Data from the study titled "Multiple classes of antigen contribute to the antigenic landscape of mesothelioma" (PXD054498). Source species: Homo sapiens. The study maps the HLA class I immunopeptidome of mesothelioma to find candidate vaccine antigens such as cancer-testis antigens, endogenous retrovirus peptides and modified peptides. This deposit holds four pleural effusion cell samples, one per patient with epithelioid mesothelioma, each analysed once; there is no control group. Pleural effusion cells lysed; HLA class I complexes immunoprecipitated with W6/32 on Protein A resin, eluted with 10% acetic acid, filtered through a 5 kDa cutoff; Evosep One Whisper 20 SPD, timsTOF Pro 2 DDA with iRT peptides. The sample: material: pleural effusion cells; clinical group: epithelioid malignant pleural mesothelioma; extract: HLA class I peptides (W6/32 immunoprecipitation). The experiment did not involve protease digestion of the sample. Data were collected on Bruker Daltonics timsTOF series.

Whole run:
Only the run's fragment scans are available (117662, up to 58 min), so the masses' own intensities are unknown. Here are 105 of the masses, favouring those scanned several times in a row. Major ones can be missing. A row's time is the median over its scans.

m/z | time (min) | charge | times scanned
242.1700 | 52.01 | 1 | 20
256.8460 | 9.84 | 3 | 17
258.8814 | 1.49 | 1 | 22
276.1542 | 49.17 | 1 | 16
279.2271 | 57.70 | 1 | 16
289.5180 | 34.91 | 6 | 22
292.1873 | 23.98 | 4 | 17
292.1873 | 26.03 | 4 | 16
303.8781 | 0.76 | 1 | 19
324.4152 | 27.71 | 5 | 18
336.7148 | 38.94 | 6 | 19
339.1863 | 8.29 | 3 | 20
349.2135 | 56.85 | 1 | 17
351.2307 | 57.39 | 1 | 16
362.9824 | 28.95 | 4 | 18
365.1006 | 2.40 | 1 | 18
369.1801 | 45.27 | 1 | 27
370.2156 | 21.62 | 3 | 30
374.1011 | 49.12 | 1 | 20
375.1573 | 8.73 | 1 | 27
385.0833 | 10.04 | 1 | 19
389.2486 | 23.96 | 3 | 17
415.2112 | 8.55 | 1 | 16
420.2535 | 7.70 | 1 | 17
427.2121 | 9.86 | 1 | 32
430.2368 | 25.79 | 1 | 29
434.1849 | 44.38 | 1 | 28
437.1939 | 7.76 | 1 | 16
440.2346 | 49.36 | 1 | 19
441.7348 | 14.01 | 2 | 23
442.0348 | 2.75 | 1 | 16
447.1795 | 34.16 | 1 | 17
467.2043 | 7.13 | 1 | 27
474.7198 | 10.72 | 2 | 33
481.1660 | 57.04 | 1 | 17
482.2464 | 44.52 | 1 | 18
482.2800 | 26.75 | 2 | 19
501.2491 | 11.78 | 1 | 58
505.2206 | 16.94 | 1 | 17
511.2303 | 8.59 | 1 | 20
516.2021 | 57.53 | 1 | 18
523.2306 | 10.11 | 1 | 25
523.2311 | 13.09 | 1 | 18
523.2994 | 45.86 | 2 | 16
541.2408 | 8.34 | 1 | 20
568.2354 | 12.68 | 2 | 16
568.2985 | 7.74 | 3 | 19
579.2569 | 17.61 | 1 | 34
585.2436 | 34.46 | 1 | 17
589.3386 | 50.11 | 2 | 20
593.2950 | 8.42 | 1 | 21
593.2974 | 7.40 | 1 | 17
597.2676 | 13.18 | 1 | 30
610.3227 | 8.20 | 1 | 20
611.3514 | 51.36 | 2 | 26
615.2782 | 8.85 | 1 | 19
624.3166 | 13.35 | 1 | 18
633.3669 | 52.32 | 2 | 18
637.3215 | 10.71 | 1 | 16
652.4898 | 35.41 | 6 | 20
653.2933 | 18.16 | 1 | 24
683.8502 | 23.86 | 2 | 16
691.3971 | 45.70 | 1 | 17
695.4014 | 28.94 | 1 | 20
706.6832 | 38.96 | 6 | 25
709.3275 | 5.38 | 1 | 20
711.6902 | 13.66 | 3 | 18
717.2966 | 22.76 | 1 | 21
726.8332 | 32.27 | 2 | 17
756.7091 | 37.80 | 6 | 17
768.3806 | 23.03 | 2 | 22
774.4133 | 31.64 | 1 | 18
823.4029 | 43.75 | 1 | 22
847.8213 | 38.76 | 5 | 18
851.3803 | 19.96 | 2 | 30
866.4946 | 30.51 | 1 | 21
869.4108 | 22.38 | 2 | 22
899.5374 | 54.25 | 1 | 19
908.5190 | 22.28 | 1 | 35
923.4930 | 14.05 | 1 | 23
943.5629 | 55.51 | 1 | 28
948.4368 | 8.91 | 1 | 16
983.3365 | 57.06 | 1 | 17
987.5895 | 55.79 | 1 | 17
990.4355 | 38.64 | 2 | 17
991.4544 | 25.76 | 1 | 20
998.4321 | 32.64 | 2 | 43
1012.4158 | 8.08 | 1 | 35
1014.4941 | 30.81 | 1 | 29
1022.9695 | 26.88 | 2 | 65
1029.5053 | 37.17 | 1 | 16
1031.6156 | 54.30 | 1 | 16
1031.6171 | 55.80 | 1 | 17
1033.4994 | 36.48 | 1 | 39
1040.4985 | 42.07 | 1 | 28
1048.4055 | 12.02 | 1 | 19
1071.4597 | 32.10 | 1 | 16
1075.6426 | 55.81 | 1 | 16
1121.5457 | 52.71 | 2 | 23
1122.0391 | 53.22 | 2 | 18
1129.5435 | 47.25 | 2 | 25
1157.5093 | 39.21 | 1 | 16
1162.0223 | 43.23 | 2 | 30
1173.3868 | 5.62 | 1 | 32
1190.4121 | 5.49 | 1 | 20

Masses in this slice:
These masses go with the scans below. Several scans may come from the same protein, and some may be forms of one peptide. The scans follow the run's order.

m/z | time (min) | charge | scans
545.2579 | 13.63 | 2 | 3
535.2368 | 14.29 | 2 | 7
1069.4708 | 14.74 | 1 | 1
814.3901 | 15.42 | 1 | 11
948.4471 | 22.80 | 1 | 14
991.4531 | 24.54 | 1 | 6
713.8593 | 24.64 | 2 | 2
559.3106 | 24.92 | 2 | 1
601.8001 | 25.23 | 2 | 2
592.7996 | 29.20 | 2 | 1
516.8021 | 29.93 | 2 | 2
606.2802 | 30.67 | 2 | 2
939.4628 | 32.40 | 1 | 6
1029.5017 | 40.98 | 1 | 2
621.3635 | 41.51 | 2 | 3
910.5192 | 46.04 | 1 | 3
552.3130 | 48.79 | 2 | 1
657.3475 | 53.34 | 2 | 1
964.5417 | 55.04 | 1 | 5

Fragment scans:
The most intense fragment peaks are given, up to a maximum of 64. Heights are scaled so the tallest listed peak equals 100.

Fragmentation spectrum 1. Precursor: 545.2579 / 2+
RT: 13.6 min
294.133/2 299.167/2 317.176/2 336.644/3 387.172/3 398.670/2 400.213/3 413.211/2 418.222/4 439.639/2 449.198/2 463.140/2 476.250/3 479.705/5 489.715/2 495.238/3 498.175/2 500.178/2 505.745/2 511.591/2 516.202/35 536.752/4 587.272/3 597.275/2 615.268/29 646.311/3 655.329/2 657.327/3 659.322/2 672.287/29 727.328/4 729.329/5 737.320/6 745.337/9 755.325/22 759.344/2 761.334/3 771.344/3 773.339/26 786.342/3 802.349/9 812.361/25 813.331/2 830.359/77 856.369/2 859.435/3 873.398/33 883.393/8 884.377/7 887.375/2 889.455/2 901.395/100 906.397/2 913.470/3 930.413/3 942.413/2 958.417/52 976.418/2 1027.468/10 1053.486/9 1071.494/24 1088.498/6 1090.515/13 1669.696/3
Peak annotations:
- y(4)-H2O, 299.167
- y(4), 317.176
- b(6)²⁺, 336.644
- b(7)²⁺, 387.172
- y(5)-H2O, 400.213
- y(5), 418.222
- b(10)²⁺, 479.705
- b(4), 516.202
- precursor-NH3²⁺, 536.752
- a(5), 587.272
- b(5), 615.268
- b(6), 672.287
- a(7), 745.337
- b(7)-H2O, 755.325
- b(7), 773.339
- y(9)-H2O, 786.342
- b(8)-H2O, 812.361
- b(8)-NH3, 813.331
- b(8), 830.359
- a(9), 873.398
- b(9)-H2O, 883.393
- b(9)-NH3, 884.377
- b(9), 901.395
- a(10), 930.413
- b(10), 958.417
Call: REDDVGTGAGL - firm, 99%
From: T-complex protein 1 subunit gamma (CCT3, P49368)

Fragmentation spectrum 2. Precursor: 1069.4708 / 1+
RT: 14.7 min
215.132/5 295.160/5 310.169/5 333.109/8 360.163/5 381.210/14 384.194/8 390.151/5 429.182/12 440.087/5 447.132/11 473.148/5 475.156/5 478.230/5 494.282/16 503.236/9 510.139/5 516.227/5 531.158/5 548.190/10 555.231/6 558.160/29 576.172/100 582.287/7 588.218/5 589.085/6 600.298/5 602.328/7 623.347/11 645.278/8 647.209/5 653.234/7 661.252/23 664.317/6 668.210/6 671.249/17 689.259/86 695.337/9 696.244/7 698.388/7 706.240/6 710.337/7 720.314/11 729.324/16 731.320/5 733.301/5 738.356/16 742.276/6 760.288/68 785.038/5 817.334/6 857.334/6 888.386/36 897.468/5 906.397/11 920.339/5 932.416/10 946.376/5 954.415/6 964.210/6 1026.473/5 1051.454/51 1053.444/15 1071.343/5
Peak annotations:
- y(2), 310.169
- y(3), 381.210
- b(4), 447.132
- y(4), 494.282
- b(5)-H2O, 558.160
- b(5), 576.172
- y(5), 623.347
- a(6), 661.252
- b(6)-H2O, 671.249
- b(6), 689.259
- y(6), 738.356
- b(7)-H2O, 742.276
- b(7), 760.288
- b(8), 888.386
- y(8), 954.415
- precursor-H2O, 1051.454
Call: DTDDEIAKY - firm, 99%
From: Calnexin (CANX, P27824)

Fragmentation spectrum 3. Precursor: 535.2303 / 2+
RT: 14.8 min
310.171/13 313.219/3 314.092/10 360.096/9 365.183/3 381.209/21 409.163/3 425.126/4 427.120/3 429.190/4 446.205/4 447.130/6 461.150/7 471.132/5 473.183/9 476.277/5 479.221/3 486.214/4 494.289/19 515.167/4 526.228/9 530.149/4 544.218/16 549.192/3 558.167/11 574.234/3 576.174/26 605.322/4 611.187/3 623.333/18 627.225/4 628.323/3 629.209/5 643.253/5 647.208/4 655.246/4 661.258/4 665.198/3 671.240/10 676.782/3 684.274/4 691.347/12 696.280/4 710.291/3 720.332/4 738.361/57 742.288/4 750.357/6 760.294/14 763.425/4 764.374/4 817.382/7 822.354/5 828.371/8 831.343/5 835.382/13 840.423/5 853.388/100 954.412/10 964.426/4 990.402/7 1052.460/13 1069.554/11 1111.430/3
The same neutral mass as scan 2, in a different charge state and at about the same time. Shared peaks include scan 2's b(5), b(7), y(2), y(3), y(4), y(5), y(6) and y(8).
Peak annotations:
- y(2), 310.171
- int IAK, 313.219
- b(3)-H2O, 314.092
- int DDE, 360.096
- y(3), 381.209
- int DEIA, 429.190
- b(4), 447.130
- int TDDE, 461.150
- int DDEI, 473.183
- y(4)-H2O, 476.277
- y(4), 494.289
- precursor-H2O²⁺, 526.228
- b(5)-H2O, 558.167
- b(5), 576.174
- y(5)-H2O, 605.322
- y(5), 623.333
- b(6)-H2O, 671.240
- y(6)-H2O, 720.332
- y(6), 738.361
- b(7)-H2O, 742.288
- b(7), 760.294
- y(7)-H2O, 835.382
- y(7), 853.388
- y(8), 954.412
Call: DTDDEIAKY - firm, 99%
From: Calnexin (CANX, P27824)

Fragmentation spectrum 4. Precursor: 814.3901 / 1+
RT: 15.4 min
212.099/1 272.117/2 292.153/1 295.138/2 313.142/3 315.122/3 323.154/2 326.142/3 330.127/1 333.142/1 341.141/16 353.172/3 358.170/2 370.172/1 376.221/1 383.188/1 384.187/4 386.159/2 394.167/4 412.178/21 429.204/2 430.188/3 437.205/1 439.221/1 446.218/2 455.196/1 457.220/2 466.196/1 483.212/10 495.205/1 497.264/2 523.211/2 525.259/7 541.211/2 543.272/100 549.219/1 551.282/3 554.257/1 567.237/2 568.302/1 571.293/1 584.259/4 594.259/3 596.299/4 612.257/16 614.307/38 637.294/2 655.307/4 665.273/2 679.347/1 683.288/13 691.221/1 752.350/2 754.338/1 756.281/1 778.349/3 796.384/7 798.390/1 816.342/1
Peak annotations:
- int PGG, 212.099
- b(3), 272.117
- int GGEA, 315.122
- int PGGE, 341.141
- int PGGEA, 412.178
- y(5), 446.218
- b(6), 483.212
- y(6)-H2O, 525.259
- y(6), 543.272
- a(7), 584.259
- y(7)-H2O, 596.299
- b(7), 612.257
- y(7), 614.307
- b(8)-H2O, 665.273
- b(8), 683.288
- precursor-H2O, 796.384
Call: AEAPGGEAL - firm, 99%
From: Homeobox protein BarH-like 2 (BARX2, Q9UMQ3)

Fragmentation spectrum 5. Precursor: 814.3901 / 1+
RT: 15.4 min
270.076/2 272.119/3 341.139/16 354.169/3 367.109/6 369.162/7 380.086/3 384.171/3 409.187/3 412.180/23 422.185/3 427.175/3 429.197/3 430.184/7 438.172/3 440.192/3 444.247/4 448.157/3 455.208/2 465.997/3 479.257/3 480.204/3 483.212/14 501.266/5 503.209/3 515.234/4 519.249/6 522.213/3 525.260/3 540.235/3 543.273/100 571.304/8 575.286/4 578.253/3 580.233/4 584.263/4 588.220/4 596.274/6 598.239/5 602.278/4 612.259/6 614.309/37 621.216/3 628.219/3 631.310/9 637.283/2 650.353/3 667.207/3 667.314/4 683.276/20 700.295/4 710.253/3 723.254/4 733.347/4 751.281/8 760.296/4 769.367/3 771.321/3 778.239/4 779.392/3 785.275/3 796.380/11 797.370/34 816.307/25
Same precursor as scan 4 and at about the same time. The peaks in common include that scan's b(3), b(6), b(7), b(8), y(6) and y(7).
Peak annotations:
- b(3), 272.119
- int PGGE, 341.139
- b(4), 369.162
- int PGGEA, 412.180
- b(6), 483.212
- y(6)-H2O, 525.260
- y(6), 543.273
- a(7), 584.263
- b(7), 612.259
- y(7), 614.309
- b(8), 683.276
- precursor-H2O, 796.380
- precursor-NH3, 797.370
Call: AEAPGGEAL - firm, 98%
From: Homeobox protein BarH-like 2 (BARX2, Q9UMQ3)

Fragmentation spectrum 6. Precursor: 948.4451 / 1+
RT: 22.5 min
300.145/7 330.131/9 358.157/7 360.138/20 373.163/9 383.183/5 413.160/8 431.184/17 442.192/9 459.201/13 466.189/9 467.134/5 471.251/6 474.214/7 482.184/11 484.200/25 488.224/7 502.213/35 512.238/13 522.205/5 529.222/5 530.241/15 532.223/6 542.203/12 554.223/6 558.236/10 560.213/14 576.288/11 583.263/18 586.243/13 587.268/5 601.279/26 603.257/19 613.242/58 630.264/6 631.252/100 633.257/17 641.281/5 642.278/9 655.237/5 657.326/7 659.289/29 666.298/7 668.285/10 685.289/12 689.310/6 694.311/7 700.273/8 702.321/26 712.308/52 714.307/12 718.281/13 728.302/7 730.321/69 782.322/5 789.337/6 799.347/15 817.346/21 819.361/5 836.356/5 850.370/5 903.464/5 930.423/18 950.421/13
Peak annotations:
- int EEV, 358.157
- int TEE, 360.138
- b(4), 373.163
- int TEEV, 459.201
- a(5), 474.214
- b(5)-H2O, 484.200
- b(5), 502.213
- y(5), 576.288
- a(6), 603.257
- b(6)-H2O, 613.242
- b(6), 631.252
- a(7), 702.321
- b(7)-H2O, 712.308
- b(7), 730.321
- b(8)-H2O, 799.347
- b(8), 817.346
- precursor-H2O, 930.423
Call: AEATEEVSL - firm, 99%
From: Sorting nexin-2 (SNX2, O60749)

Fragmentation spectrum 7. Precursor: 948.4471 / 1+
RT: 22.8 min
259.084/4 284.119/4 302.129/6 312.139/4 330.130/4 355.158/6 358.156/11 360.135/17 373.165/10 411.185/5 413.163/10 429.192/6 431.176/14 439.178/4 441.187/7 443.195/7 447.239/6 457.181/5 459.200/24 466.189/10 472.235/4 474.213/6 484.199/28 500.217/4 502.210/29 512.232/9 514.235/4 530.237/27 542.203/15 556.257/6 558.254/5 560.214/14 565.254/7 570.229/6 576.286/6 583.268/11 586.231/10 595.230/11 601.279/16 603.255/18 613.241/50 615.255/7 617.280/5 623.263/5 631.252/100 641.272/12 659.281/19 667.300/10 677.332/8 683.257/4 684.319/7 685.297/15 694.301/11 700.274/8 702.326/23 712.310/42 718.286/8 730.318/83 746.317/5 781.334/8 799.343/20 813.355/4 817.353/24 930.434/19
The same precursor as scan 6 and at about the same time. Shared peaks include scan 6's b(4), b(5), b(6), b(7), b(8) and y(5).
Peak annotations:
- int EAT-H2O, 284.119
- int EAT, 302.129
- b(4)-H2O, 355.158
- int EEV, 358.156
- int TEE, 360.135
- b(4), 373.165
- int EATE, 431.176
- y(4), 447.239
- int TEEV, 459.200
- a(5), 474.213
- b(5)-H2O, 484.199
- b(5), 502.210
- y(5), 576.286
- a(6), 603.255
- b(6)-H2O, 613.241
- b(6), 631.252
- y(6), 677.332
- a(7), 702.326
- b(7)-H2O, 712.310
- b(7), 730.318
- b(8)-H2O, 799.343
- b(8), 817.353
- precursor-H2O, 930.434
Call: AEATEEVSL - firm, 99%
From: Sorting nexin-2 (SNX2, O60749)

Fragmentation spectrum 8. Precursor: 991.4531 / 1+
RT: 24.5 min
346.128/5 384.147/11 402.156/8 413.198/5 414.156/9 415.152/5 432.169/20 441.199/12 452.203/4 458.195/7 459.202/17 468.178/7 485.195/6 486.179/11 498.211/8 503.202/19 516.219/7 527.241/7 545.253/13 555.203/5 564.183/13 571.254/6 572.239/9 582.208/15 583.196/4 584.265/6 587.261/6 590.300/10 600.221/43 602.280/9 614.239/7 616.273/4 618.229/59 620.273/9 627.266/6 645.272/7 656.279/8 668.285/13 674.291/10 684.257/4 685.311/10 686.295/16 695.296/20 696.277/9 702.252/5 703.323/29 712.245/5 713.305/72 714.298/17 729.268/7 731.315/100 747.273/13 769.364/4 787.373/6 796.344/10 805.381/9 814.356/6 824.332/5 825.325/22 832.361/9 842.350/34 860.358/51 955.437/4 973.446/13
Peak annotations:
- b(4)-H2O, 384.147
- b(4), 402.156
- int SQTD, 432.169
- int TDIE, 459.202
- b(5)-H2O, 485.195
- b(5)-NH3, 486.179
- b(5), 503.202
- y(5), 590.300
- b(6)-H2O, 600.221
- b(6), 618.229
- a(7), 703.323
- b(7)-H2O, 713.305
- b(7)-NH3, 714.298
- b(7), 731.315
- y(7)-H2O, 787.373
- y(7), 805.381
- a(8), 832.361
- b(8)-H2O, 842.350
- b(8), 860.358
- precursor-H2O, 973.446
Call: GESQTDIEI - firm, 99%
From: T-complex protein 1 subunit gamma (CCT3, P49368)

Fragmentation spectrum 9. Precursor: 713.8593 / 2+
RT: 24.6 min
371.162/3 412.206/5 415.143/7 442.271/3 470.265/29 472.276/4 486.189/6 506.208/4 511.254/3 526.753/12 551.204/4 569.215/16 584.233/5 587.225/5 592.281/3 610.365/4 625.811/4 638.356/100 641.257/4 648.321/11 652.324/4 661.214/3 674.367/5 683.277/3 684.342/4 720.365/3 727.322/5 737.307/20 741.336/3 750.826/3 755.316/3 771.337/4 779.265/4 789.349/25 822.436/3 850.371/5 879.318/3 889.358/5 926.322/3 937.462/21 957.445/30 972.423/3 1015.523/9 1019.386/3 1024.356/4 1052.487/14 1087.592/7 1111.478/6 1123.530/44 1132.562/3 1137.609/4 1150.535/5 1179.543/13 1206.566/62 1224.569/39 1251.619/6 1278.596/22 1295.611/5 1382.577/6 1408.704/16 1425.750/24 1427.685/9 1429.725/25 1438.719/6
Peak annotations: none made
Call: none found

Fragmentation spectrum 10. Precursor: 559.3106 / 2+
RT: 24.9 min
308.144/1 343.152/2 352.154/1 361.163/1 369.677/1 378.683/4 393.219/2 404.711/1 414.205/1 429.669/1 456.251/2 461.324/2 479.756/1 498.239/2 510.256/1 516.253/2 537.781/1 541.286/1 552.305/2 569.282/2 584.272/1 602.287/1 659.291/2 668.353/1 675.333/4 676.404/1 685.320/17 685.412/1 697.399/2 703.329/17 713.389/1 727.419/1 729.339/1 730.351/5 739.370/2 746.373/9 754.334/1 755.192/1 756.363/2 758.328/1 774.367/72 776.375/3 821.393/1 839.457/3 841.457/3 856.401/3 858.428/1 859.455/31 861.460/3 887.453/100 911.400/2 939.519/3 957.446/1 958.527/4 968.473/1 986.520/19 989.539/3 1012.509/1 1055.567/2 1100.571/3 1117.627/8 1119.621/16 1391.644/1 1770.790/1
Peak annotations:
- int TSTA, 361.163
- b(7)-H2O²⁺, 378.683
- b(3), 414.205
- b(5)-H2O, 584.272
- b(5), 602.287
- a(6), 675.333
- b(6)-H2O, 685.320
- b(6), 703.329
- a(7), 746.373
- b(7)-H2O, 756.363
- b(7), 774.367
- a(8), 859.455
- b(8), 887.453
- a(9), 958.527
- b(9), 986.520
- precursor, 1117.627
Call: REQTSTAIVL - good, 95%
From: Transmembrane protein 176B (TMEM176B, Q3YBM2)

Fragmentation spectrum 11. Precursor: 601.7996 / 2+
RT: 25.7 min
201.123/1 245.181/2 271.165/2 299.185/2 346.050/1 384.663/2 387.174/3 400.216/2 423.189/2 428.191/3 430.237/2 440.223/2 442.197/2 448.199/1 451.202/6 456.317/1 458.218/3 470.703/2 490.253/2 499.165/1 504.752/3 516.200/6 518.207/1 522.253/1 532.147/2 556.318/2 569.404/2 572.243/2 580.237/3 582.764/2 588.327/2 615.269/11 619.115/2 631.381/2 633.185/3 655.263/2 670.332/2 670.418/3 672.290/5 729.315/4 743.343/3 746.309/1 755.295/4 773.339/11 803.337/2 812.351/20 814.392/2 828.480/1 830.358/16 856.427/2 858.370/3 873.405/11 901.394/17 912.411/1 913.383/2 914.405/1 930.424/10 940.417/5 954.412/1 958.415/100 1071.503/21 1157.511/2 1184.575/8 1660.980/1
Relative to scan 1, this peptide measures about 113.08 Da heavier. The peaks in common include scan 1's b(4), b(5), b(6), b(7), b(7)²⁺, b(8), b(9) and b(10).
Peak annotations:
- y(2), 245.181
- b(7)²⁺, 387.174
- b(9)-H2O²⁺, 442.197
- b(9)²⁺, 451.202
- b(10)-H2O²⁺, 470.703
- b(4), 516.200
- y(7), 588.327
- b(5), 615.269
- b(6)-NH3, 655.263
- b(6), 672.290
- b(7), 773.339
- b(8)-H2O, 812.351
- b(8), 830.358
- a(9), 873.405
- b(9), 901.394
- a(10), 930.424
- b(10)-H2O, 940.417
- b(10), 958.415
- b(11), 1071.503
Call: REDDVGTGAGLL - firm, 99%
From: T-complex protein 1 subunit gamma (CCT3, P49368)

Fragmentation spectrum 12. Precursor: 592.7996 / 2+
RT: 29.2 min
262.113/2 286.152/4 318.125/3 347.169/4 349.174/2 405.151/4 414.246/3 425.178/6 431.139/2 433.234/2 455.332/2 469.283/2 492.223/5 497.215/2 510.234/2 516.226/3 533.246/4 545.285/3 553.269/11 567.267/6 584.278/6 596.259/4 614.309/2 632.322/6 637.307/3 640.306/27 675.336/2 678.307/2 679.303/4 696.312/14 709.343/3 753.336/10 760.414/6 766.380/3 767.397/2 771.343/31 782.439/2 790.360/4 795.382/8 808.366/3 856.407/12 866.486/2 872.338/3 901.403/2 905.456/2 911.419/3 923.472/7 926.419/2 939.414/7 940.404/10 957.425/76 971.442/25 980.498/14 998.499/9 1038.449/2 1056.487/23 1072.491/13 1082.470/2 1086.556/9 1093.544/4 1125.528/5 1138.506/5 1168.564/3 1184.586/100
Peak annotations:
- y(2), 262.113
- int VW, 286.152
- int WM, 318.125
- int MSK, 347.169
- int WMS, 405.151
- b(3), 414.246
- y(3), 425.178
- int MSKY, 510.234
- int WMSK, 533.246
- b(4), 545.285
- y(4), 553.269
- precursor-NH3²⁺, 584.278
- b(5)-H2O, 614.309
- b(5), 632.322
- y(5), 640.306
- y(6)-H2O, 753.336
- b(6), 760.414
- y(6), 771.343
- b(7)-H2O, 905.456
- b(7), 923.472
- y(7)-H2O, 939.414
- y(7)-NH3, 940.404
- y(7), 957.425
- b(8), 980.498
- y(8)-H2O, 1038.449
- y(8), 1056.487
- precursor, 1184.586
Call: KVWMSKYGW - firm, 99%
From: Eukaryotic translation initiation factor 3 subunit K (EIF3K, Q9UBQ5)

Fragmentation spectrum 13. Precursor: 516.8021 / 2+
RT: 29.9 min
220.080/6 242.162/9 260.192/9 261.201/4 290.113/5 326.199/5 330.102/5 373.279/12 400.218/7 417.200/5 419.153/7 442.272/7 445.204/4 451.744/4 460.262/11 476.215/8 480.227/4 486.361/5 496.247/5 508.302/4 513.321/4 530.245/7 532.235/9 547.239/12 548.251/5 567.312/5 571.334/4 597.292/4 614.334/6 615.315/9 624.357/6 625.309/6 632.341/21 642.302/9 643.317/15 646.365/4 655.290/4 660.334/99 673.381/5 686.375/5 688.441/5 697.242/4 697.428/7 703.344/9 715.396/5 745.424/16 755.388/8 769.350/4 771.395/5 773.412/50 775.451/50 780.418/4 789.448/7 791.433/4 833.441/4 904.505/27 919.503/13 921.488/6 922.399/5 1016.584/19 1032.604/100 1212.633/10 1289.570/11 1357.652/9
Peak annotations:
- y(2), 260.192
- int SMA, 290.113
- y(3), 373.279
- int ESMA, 419.153
- b(4), 476.215
- y(4), 486.361
- precursor-NH3²⁺, 508.302
- b(5), 547.239
- b(5) isotope, 548.251
- a(6), 632.341
- b(6)-H2O, 642.302
- b(6)-NH3, 643.317
- b(6), 660.334
- y(6), 688.441
- a(7), 745.424
- b(7)-H2O, 755.388
- b(7), 773.412
- y(7), 775.451
- y(8), 904.505
- precursor, 1032.604
Call: KESMAIIKL - firm, 99%
From: Ras-related GTP-binding protein C (RRAGC, Q9HB90)

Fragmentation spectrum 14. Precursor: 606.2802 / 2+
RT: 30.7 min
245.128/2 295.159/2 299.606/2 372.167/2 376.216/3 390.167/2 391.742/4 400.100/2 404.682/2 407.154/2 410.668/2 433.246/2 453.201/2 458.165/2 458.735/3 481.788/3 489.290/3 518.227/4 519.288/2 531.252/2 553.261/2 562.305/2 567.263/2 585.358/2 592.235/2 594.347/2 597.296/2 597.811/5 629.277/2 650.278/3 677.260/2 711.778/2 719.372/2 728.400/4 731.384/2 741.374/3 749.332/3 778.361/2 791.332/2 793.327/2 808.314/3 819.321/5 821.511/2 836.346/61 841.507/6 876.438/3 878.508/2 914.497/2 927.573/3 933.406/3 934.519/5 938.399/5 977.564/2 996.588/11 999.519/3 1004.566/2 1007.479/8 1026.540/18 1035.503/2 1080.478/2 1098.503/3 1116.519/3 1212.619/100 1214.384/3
Peak annotations: none made
Call: no confident match

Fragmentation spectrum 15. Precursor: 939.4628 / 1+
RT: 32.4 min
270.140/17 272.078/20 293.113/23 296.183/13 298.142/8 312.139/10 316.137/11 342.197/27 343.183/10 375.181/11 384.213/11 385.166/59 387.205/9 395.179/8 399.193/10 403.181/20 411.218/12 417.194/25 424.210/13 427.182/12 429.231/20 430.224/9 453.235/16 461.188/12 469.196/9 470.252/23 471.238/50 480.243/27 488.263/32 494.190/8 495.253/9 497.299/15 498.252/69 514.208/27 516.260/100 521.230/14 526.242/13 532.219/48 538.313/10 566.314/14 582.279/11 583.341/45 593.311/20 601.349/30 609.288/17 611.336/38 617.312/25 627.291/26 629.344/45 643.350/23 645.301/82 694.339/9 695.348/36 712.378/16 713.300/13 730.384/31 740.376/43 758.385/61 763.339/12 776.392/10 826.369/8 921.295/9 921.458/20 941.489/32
Peak annotations:
- y(2)-H2O, 293.113
- b(3), 342.197
- int LDSS, 403.181
- b(4)-H2O, 411.218
- int SSLE, 417.194
- y(3), 424.210
- b(4), 429.231
- a(5), 488.263
- b(5)-H2O, 498.252
- b(5), 516.260
- a(6), 601.349
- b(6)-H2O, 611.336
- b(6), 629.344
- y(6), 713.300
- a(7), 730.384
- b(7)-H2O, 740.376
- b(7), 758.385
- y(7), 826.369
- precursor-H2O, 921.458
Call: LLDSSLEY - firm, 99%
From: T-complex protein 1 subunit gamma (CCT3, P49368)

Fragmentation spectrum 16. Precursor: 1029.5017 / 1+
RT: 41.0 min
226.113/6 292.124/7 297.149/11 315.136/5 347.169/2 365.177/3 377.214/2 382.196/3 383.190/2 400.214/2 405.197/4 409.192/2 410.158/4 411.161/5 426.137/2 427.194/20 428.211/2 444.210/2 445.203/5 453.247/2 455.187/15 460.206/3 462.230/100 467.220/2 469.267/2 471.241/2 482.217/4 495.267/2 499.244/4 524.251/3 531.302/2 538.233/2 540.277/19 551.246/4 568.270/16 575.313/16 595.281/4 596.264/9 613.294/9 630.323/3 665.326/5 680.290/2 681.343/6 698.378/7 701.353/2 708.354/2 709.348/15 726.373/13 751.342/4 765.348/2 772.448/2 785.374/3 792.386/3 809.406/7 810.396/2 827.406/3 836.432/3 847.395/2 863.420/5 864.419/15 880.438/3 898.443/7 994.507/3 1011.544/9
Peak annotations:
- int PQ, 226.113
- b(3), 292.124
- int PQA, 297.149
- y(3)-H2O, 347.169
- y(3), 365.177
- a(4), 427.194
- y(4)-NH3, 445.203
- b(4), 455.187
- y(4), 462.230
- a(5), 540.277
- b(5), 568.270
- y(5), 575.313
- b(6), 665.326
- a(8), 836.432
- b(8)-NH3, 847.395
- b(8), 864.419
Call: YAGYIPQAF - firm, 99%
From: RNA-binding protein 47 (RBM47, A0AV96)

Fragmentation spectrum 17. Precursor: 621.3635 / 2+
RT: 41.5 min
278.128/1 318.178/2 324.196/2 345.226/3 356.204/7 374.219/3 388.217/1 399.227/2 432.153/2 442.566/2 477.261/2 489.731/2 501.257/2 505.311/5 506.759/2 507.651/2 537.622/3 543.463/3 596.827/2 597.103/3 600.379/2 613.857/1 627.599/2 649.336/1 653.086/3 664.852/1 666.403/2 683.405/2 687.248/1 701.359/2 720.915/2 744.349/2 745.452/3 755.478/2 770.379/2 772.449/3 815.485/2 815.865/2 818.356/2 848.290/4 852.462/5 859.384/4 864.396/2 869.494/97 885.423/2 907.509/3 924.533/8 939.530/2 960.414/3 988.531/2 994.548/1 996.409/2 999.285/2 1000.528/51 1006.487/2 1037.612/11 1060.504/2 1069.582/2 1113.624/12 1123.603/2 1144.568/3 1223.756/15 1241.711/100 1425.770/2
Peak annotations:
- y(2), 318.178
- a(3), 345.226
- b(3)-NH3, 356.204
- b(6), 683.405
- y(6), 772.449
- y(7)-NH3, 852.462
- y(7), 869.494
- b(8)-NH3, 907.509
- b(8), 924.533
- y(8), 1000.528
- b(9), 1037.612
- y(9), 1113.624
- precursor, 1241.711
Call: KLMPGRIQLW - firm, 99%
From: RNA-binding protein 47 (RBM47, A0AV96)

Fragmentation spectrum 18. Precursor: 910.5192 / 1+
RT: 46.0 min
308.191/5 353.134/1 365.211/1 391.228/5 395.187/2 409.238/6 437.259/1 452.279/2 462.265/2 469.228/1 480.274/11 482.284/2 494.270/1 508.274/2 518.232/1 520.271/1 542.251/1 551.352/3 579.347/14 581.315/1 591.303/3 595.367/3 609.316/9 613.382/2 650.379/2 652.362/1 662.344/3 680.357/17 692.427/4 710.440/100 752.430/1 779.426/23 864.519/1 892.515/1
Peak annotations:
- int PPL, 308.191
- b(4), 395.187
- int PPLT, 409.238
- a(5), 480.274
- b(5), 508.274
- int PPLTAV, 579.347
- b(6)-H2O, 591.303
- b(6), 609.316
- y(6), 613.382
- a(7), 652.362
- b(7)-H2O, 662.344
- b(7), 680.357
- y(7)-H2O, 692.427
- y(7), 710.440
- b(8), 779.426
- precursor-H2O, 892.515
Call: AEPPLTAVL - firm, 99%
From: E3 ubiquitin-protein ligase TRIM33 (TRIM33, Q9UPN9)

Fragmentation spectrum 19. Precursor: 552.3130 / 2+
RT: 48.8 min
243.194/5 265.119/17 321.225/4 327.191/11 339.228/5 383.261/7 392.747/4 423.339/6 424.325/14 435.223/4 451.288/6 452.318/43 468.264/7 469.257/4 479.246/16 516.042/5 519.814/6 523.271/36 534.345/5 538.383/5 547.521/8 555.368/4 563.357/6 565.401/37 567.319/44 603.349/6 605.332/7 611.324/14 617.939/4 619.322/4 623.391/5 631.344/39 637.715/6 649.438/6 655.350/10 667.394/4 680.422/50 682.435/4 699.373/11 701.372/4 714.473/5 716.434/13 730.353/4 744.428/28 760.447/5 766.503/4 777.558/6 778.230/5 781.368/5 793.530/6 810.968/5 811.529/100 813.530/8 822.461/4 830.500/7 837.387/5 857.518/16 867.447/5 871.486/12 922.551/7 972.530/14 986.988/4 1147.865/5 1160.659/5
Peak annotations:
- a(2), 265.119
- int PKLI, 452.318
- int PKLII, 565.401
- a(5), 603.349
- b(5), 631.344
- y(6), 714.473
- a(6), 716.434
- b(6), 744.428
- y(7), 811.529
- b(7), 857.518
- y(8)-H2O, 922.551
- b(8), 972.530
Call: YEPKLIIDL - firm, 99%
From: Mitogen-activated protein kinase 6 (MAPK6, Q16659)

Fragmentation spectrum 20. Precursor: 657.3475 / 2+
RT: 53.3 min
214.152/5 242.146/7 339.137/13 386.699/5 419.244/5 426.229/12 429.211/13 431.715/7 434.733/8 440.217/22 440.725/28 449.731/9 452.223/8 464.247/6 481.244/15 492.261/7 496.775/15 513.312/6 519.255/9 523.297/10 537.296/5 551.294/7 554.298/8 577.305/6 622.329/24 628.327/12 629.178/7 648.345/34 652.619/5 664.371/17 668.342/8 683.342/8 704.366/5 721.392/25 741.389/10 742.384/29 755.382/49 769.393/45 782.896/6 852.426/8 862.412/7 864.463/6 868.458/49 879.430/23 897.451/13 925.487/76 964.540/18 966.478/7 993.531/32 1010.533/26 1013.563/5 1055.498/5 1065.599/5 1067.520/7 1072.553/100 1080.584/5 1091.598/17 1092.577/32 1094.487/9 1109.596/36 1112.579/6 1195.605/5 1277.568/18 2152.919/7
Peak annotations:
- a(2), 214.152
- b(2), 242.146
- int SNH, 339.137
- y(7)-NH3²⁺, 426.229
- b(4)-NH3, 429.211
- y(7)²⁺, 434.733
- b(8)-H2O²⁺, 440.217
- b(8)-NH3²⁺, 440.725
- int LSNH, 452.223
- b(9)-H2O²⁺, 496.775
- y(4), 554.298
- b(6)-H2O, 628.327
- precursor-H2O²⁺, 648.345
- y(5), 668.342
- b(7)-H2O, 742.384
- y(6), 755.382
- y(7), 868.458
- b(8)-H2O, 879.430
- b(8), 897.451
- y(8), 925.487
- b(9), 1010.533
- y(9)-NH3, 1055.498
- y(9), 1072.553
- b(10)-H2O, 1091.598
- b(10)-NH3, 1092.577
- b(10), 1109.596
Call: QIFGLSNHLVW - firm, 99%
From: Bifunctional phosphoribosylaminoimidazole carboxylase/phosphoribosylaminoimidazole succinocarboxamide synthetase (PAICS, P22234)

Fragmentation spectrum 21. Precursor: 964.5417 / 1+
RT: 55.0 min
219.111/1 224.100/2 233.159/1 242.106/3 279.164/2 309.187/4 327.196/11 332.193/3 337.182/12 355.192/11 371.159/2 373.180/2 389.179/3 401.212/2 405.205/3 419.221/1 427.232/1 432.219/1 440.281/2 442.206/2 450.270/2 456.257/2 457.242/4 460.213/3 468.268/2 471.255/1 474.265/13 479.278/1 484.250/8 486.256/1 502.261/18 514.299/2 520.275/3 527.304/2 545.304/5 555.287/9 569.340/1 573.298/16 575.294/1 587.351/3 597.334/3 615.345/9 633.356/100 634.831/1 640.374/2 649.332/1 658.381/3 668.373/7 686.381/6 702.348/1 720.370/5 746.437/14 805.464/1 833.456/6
Peak annotations:
- b(2), 219.111
- y(2), 279.164
- b(3), 332.193
- int IPGS, 355.192
- int GSIF, 405.205
- y(4), 479.278
- int PGSIF, 502.261
- a(6), 545.304
- b(6)-H2O, 555.287
- b(6), 573.298
- y(6)-H2O, 615.345
- y(6), 633.356
- a(7), 658.381
- b(7)-H2O, 668.373
- b(7), 686.381
- y(7), 746.437
- a(8), 805.464
- b(8), 833.456
Call: FAIPGSIFL - firm, 99%
From: Transmembrane protein 41B (TMEM41B, Q5BJD5)

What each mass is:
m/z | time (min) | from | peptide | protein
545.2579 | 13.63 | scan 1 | REDDVGTGAGL | CCT3
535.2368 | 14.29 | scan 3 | DTDDEIAKY | CANX
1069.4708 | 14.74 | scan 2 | DTDDEIAKY | CANX
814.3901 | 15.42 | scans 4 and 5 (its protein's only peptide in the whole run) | AEAPGGEAL | BARX2 (rests on one peptide)
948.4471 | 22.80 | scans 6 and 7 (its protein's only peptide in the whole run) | AEATEEVSL | SNX2 (rests on one peptide)
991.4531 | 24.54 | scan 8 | GESQTDIEI | CCT3
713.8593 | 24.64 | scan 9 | unknown | -
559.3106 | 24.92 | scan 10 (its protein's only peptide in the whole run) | REQTSTAIVL | TMEM176B (rests on one peptide)
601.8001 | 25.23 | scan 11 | REDDVGTGAGLL | CCT3
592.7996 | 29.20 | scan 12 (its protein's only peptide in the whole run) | KVWMSKYGW | EIF3K (rests on one peptide)
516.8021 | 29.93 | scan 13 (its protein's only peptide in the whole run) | KESMAIIKL | RRAGC (rests on one peptide)
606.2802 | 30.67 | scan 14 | unknown | -
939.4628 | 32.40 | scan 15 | LLDSSLEY | CCT3
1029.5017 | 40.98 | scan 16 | YAGYIPQAF | RBM47
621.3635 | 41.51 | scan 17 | KLMPGRIQLW | RBM47
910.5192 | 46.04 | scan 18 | AEPPLTAVL | TRIM33
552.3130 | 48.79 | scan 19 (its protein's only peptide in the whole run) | YEPKLIIDL | MAPK6 (rests on one peptide)
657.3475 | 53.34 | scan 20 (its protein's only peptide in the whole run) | QIFGLSNHLVW | PAICS (rests on one peptide)
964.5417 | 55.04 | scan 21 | FAIPGSIFL | TMEM41B

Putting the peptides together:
- Scans 1, 8, 11 and 15: 4 peptides of T-complex protein 1 subunit gamma (CCT3, P49368). These scans cover residues 240-247, 250-258 and 339-350 of its 545 residues.
- Scans 16 and 17: 2 peptides of RNA-binding protein 47 (RBM47, A0AV96). These scans cover residues 213-222 and 569-577 of its 593 residues.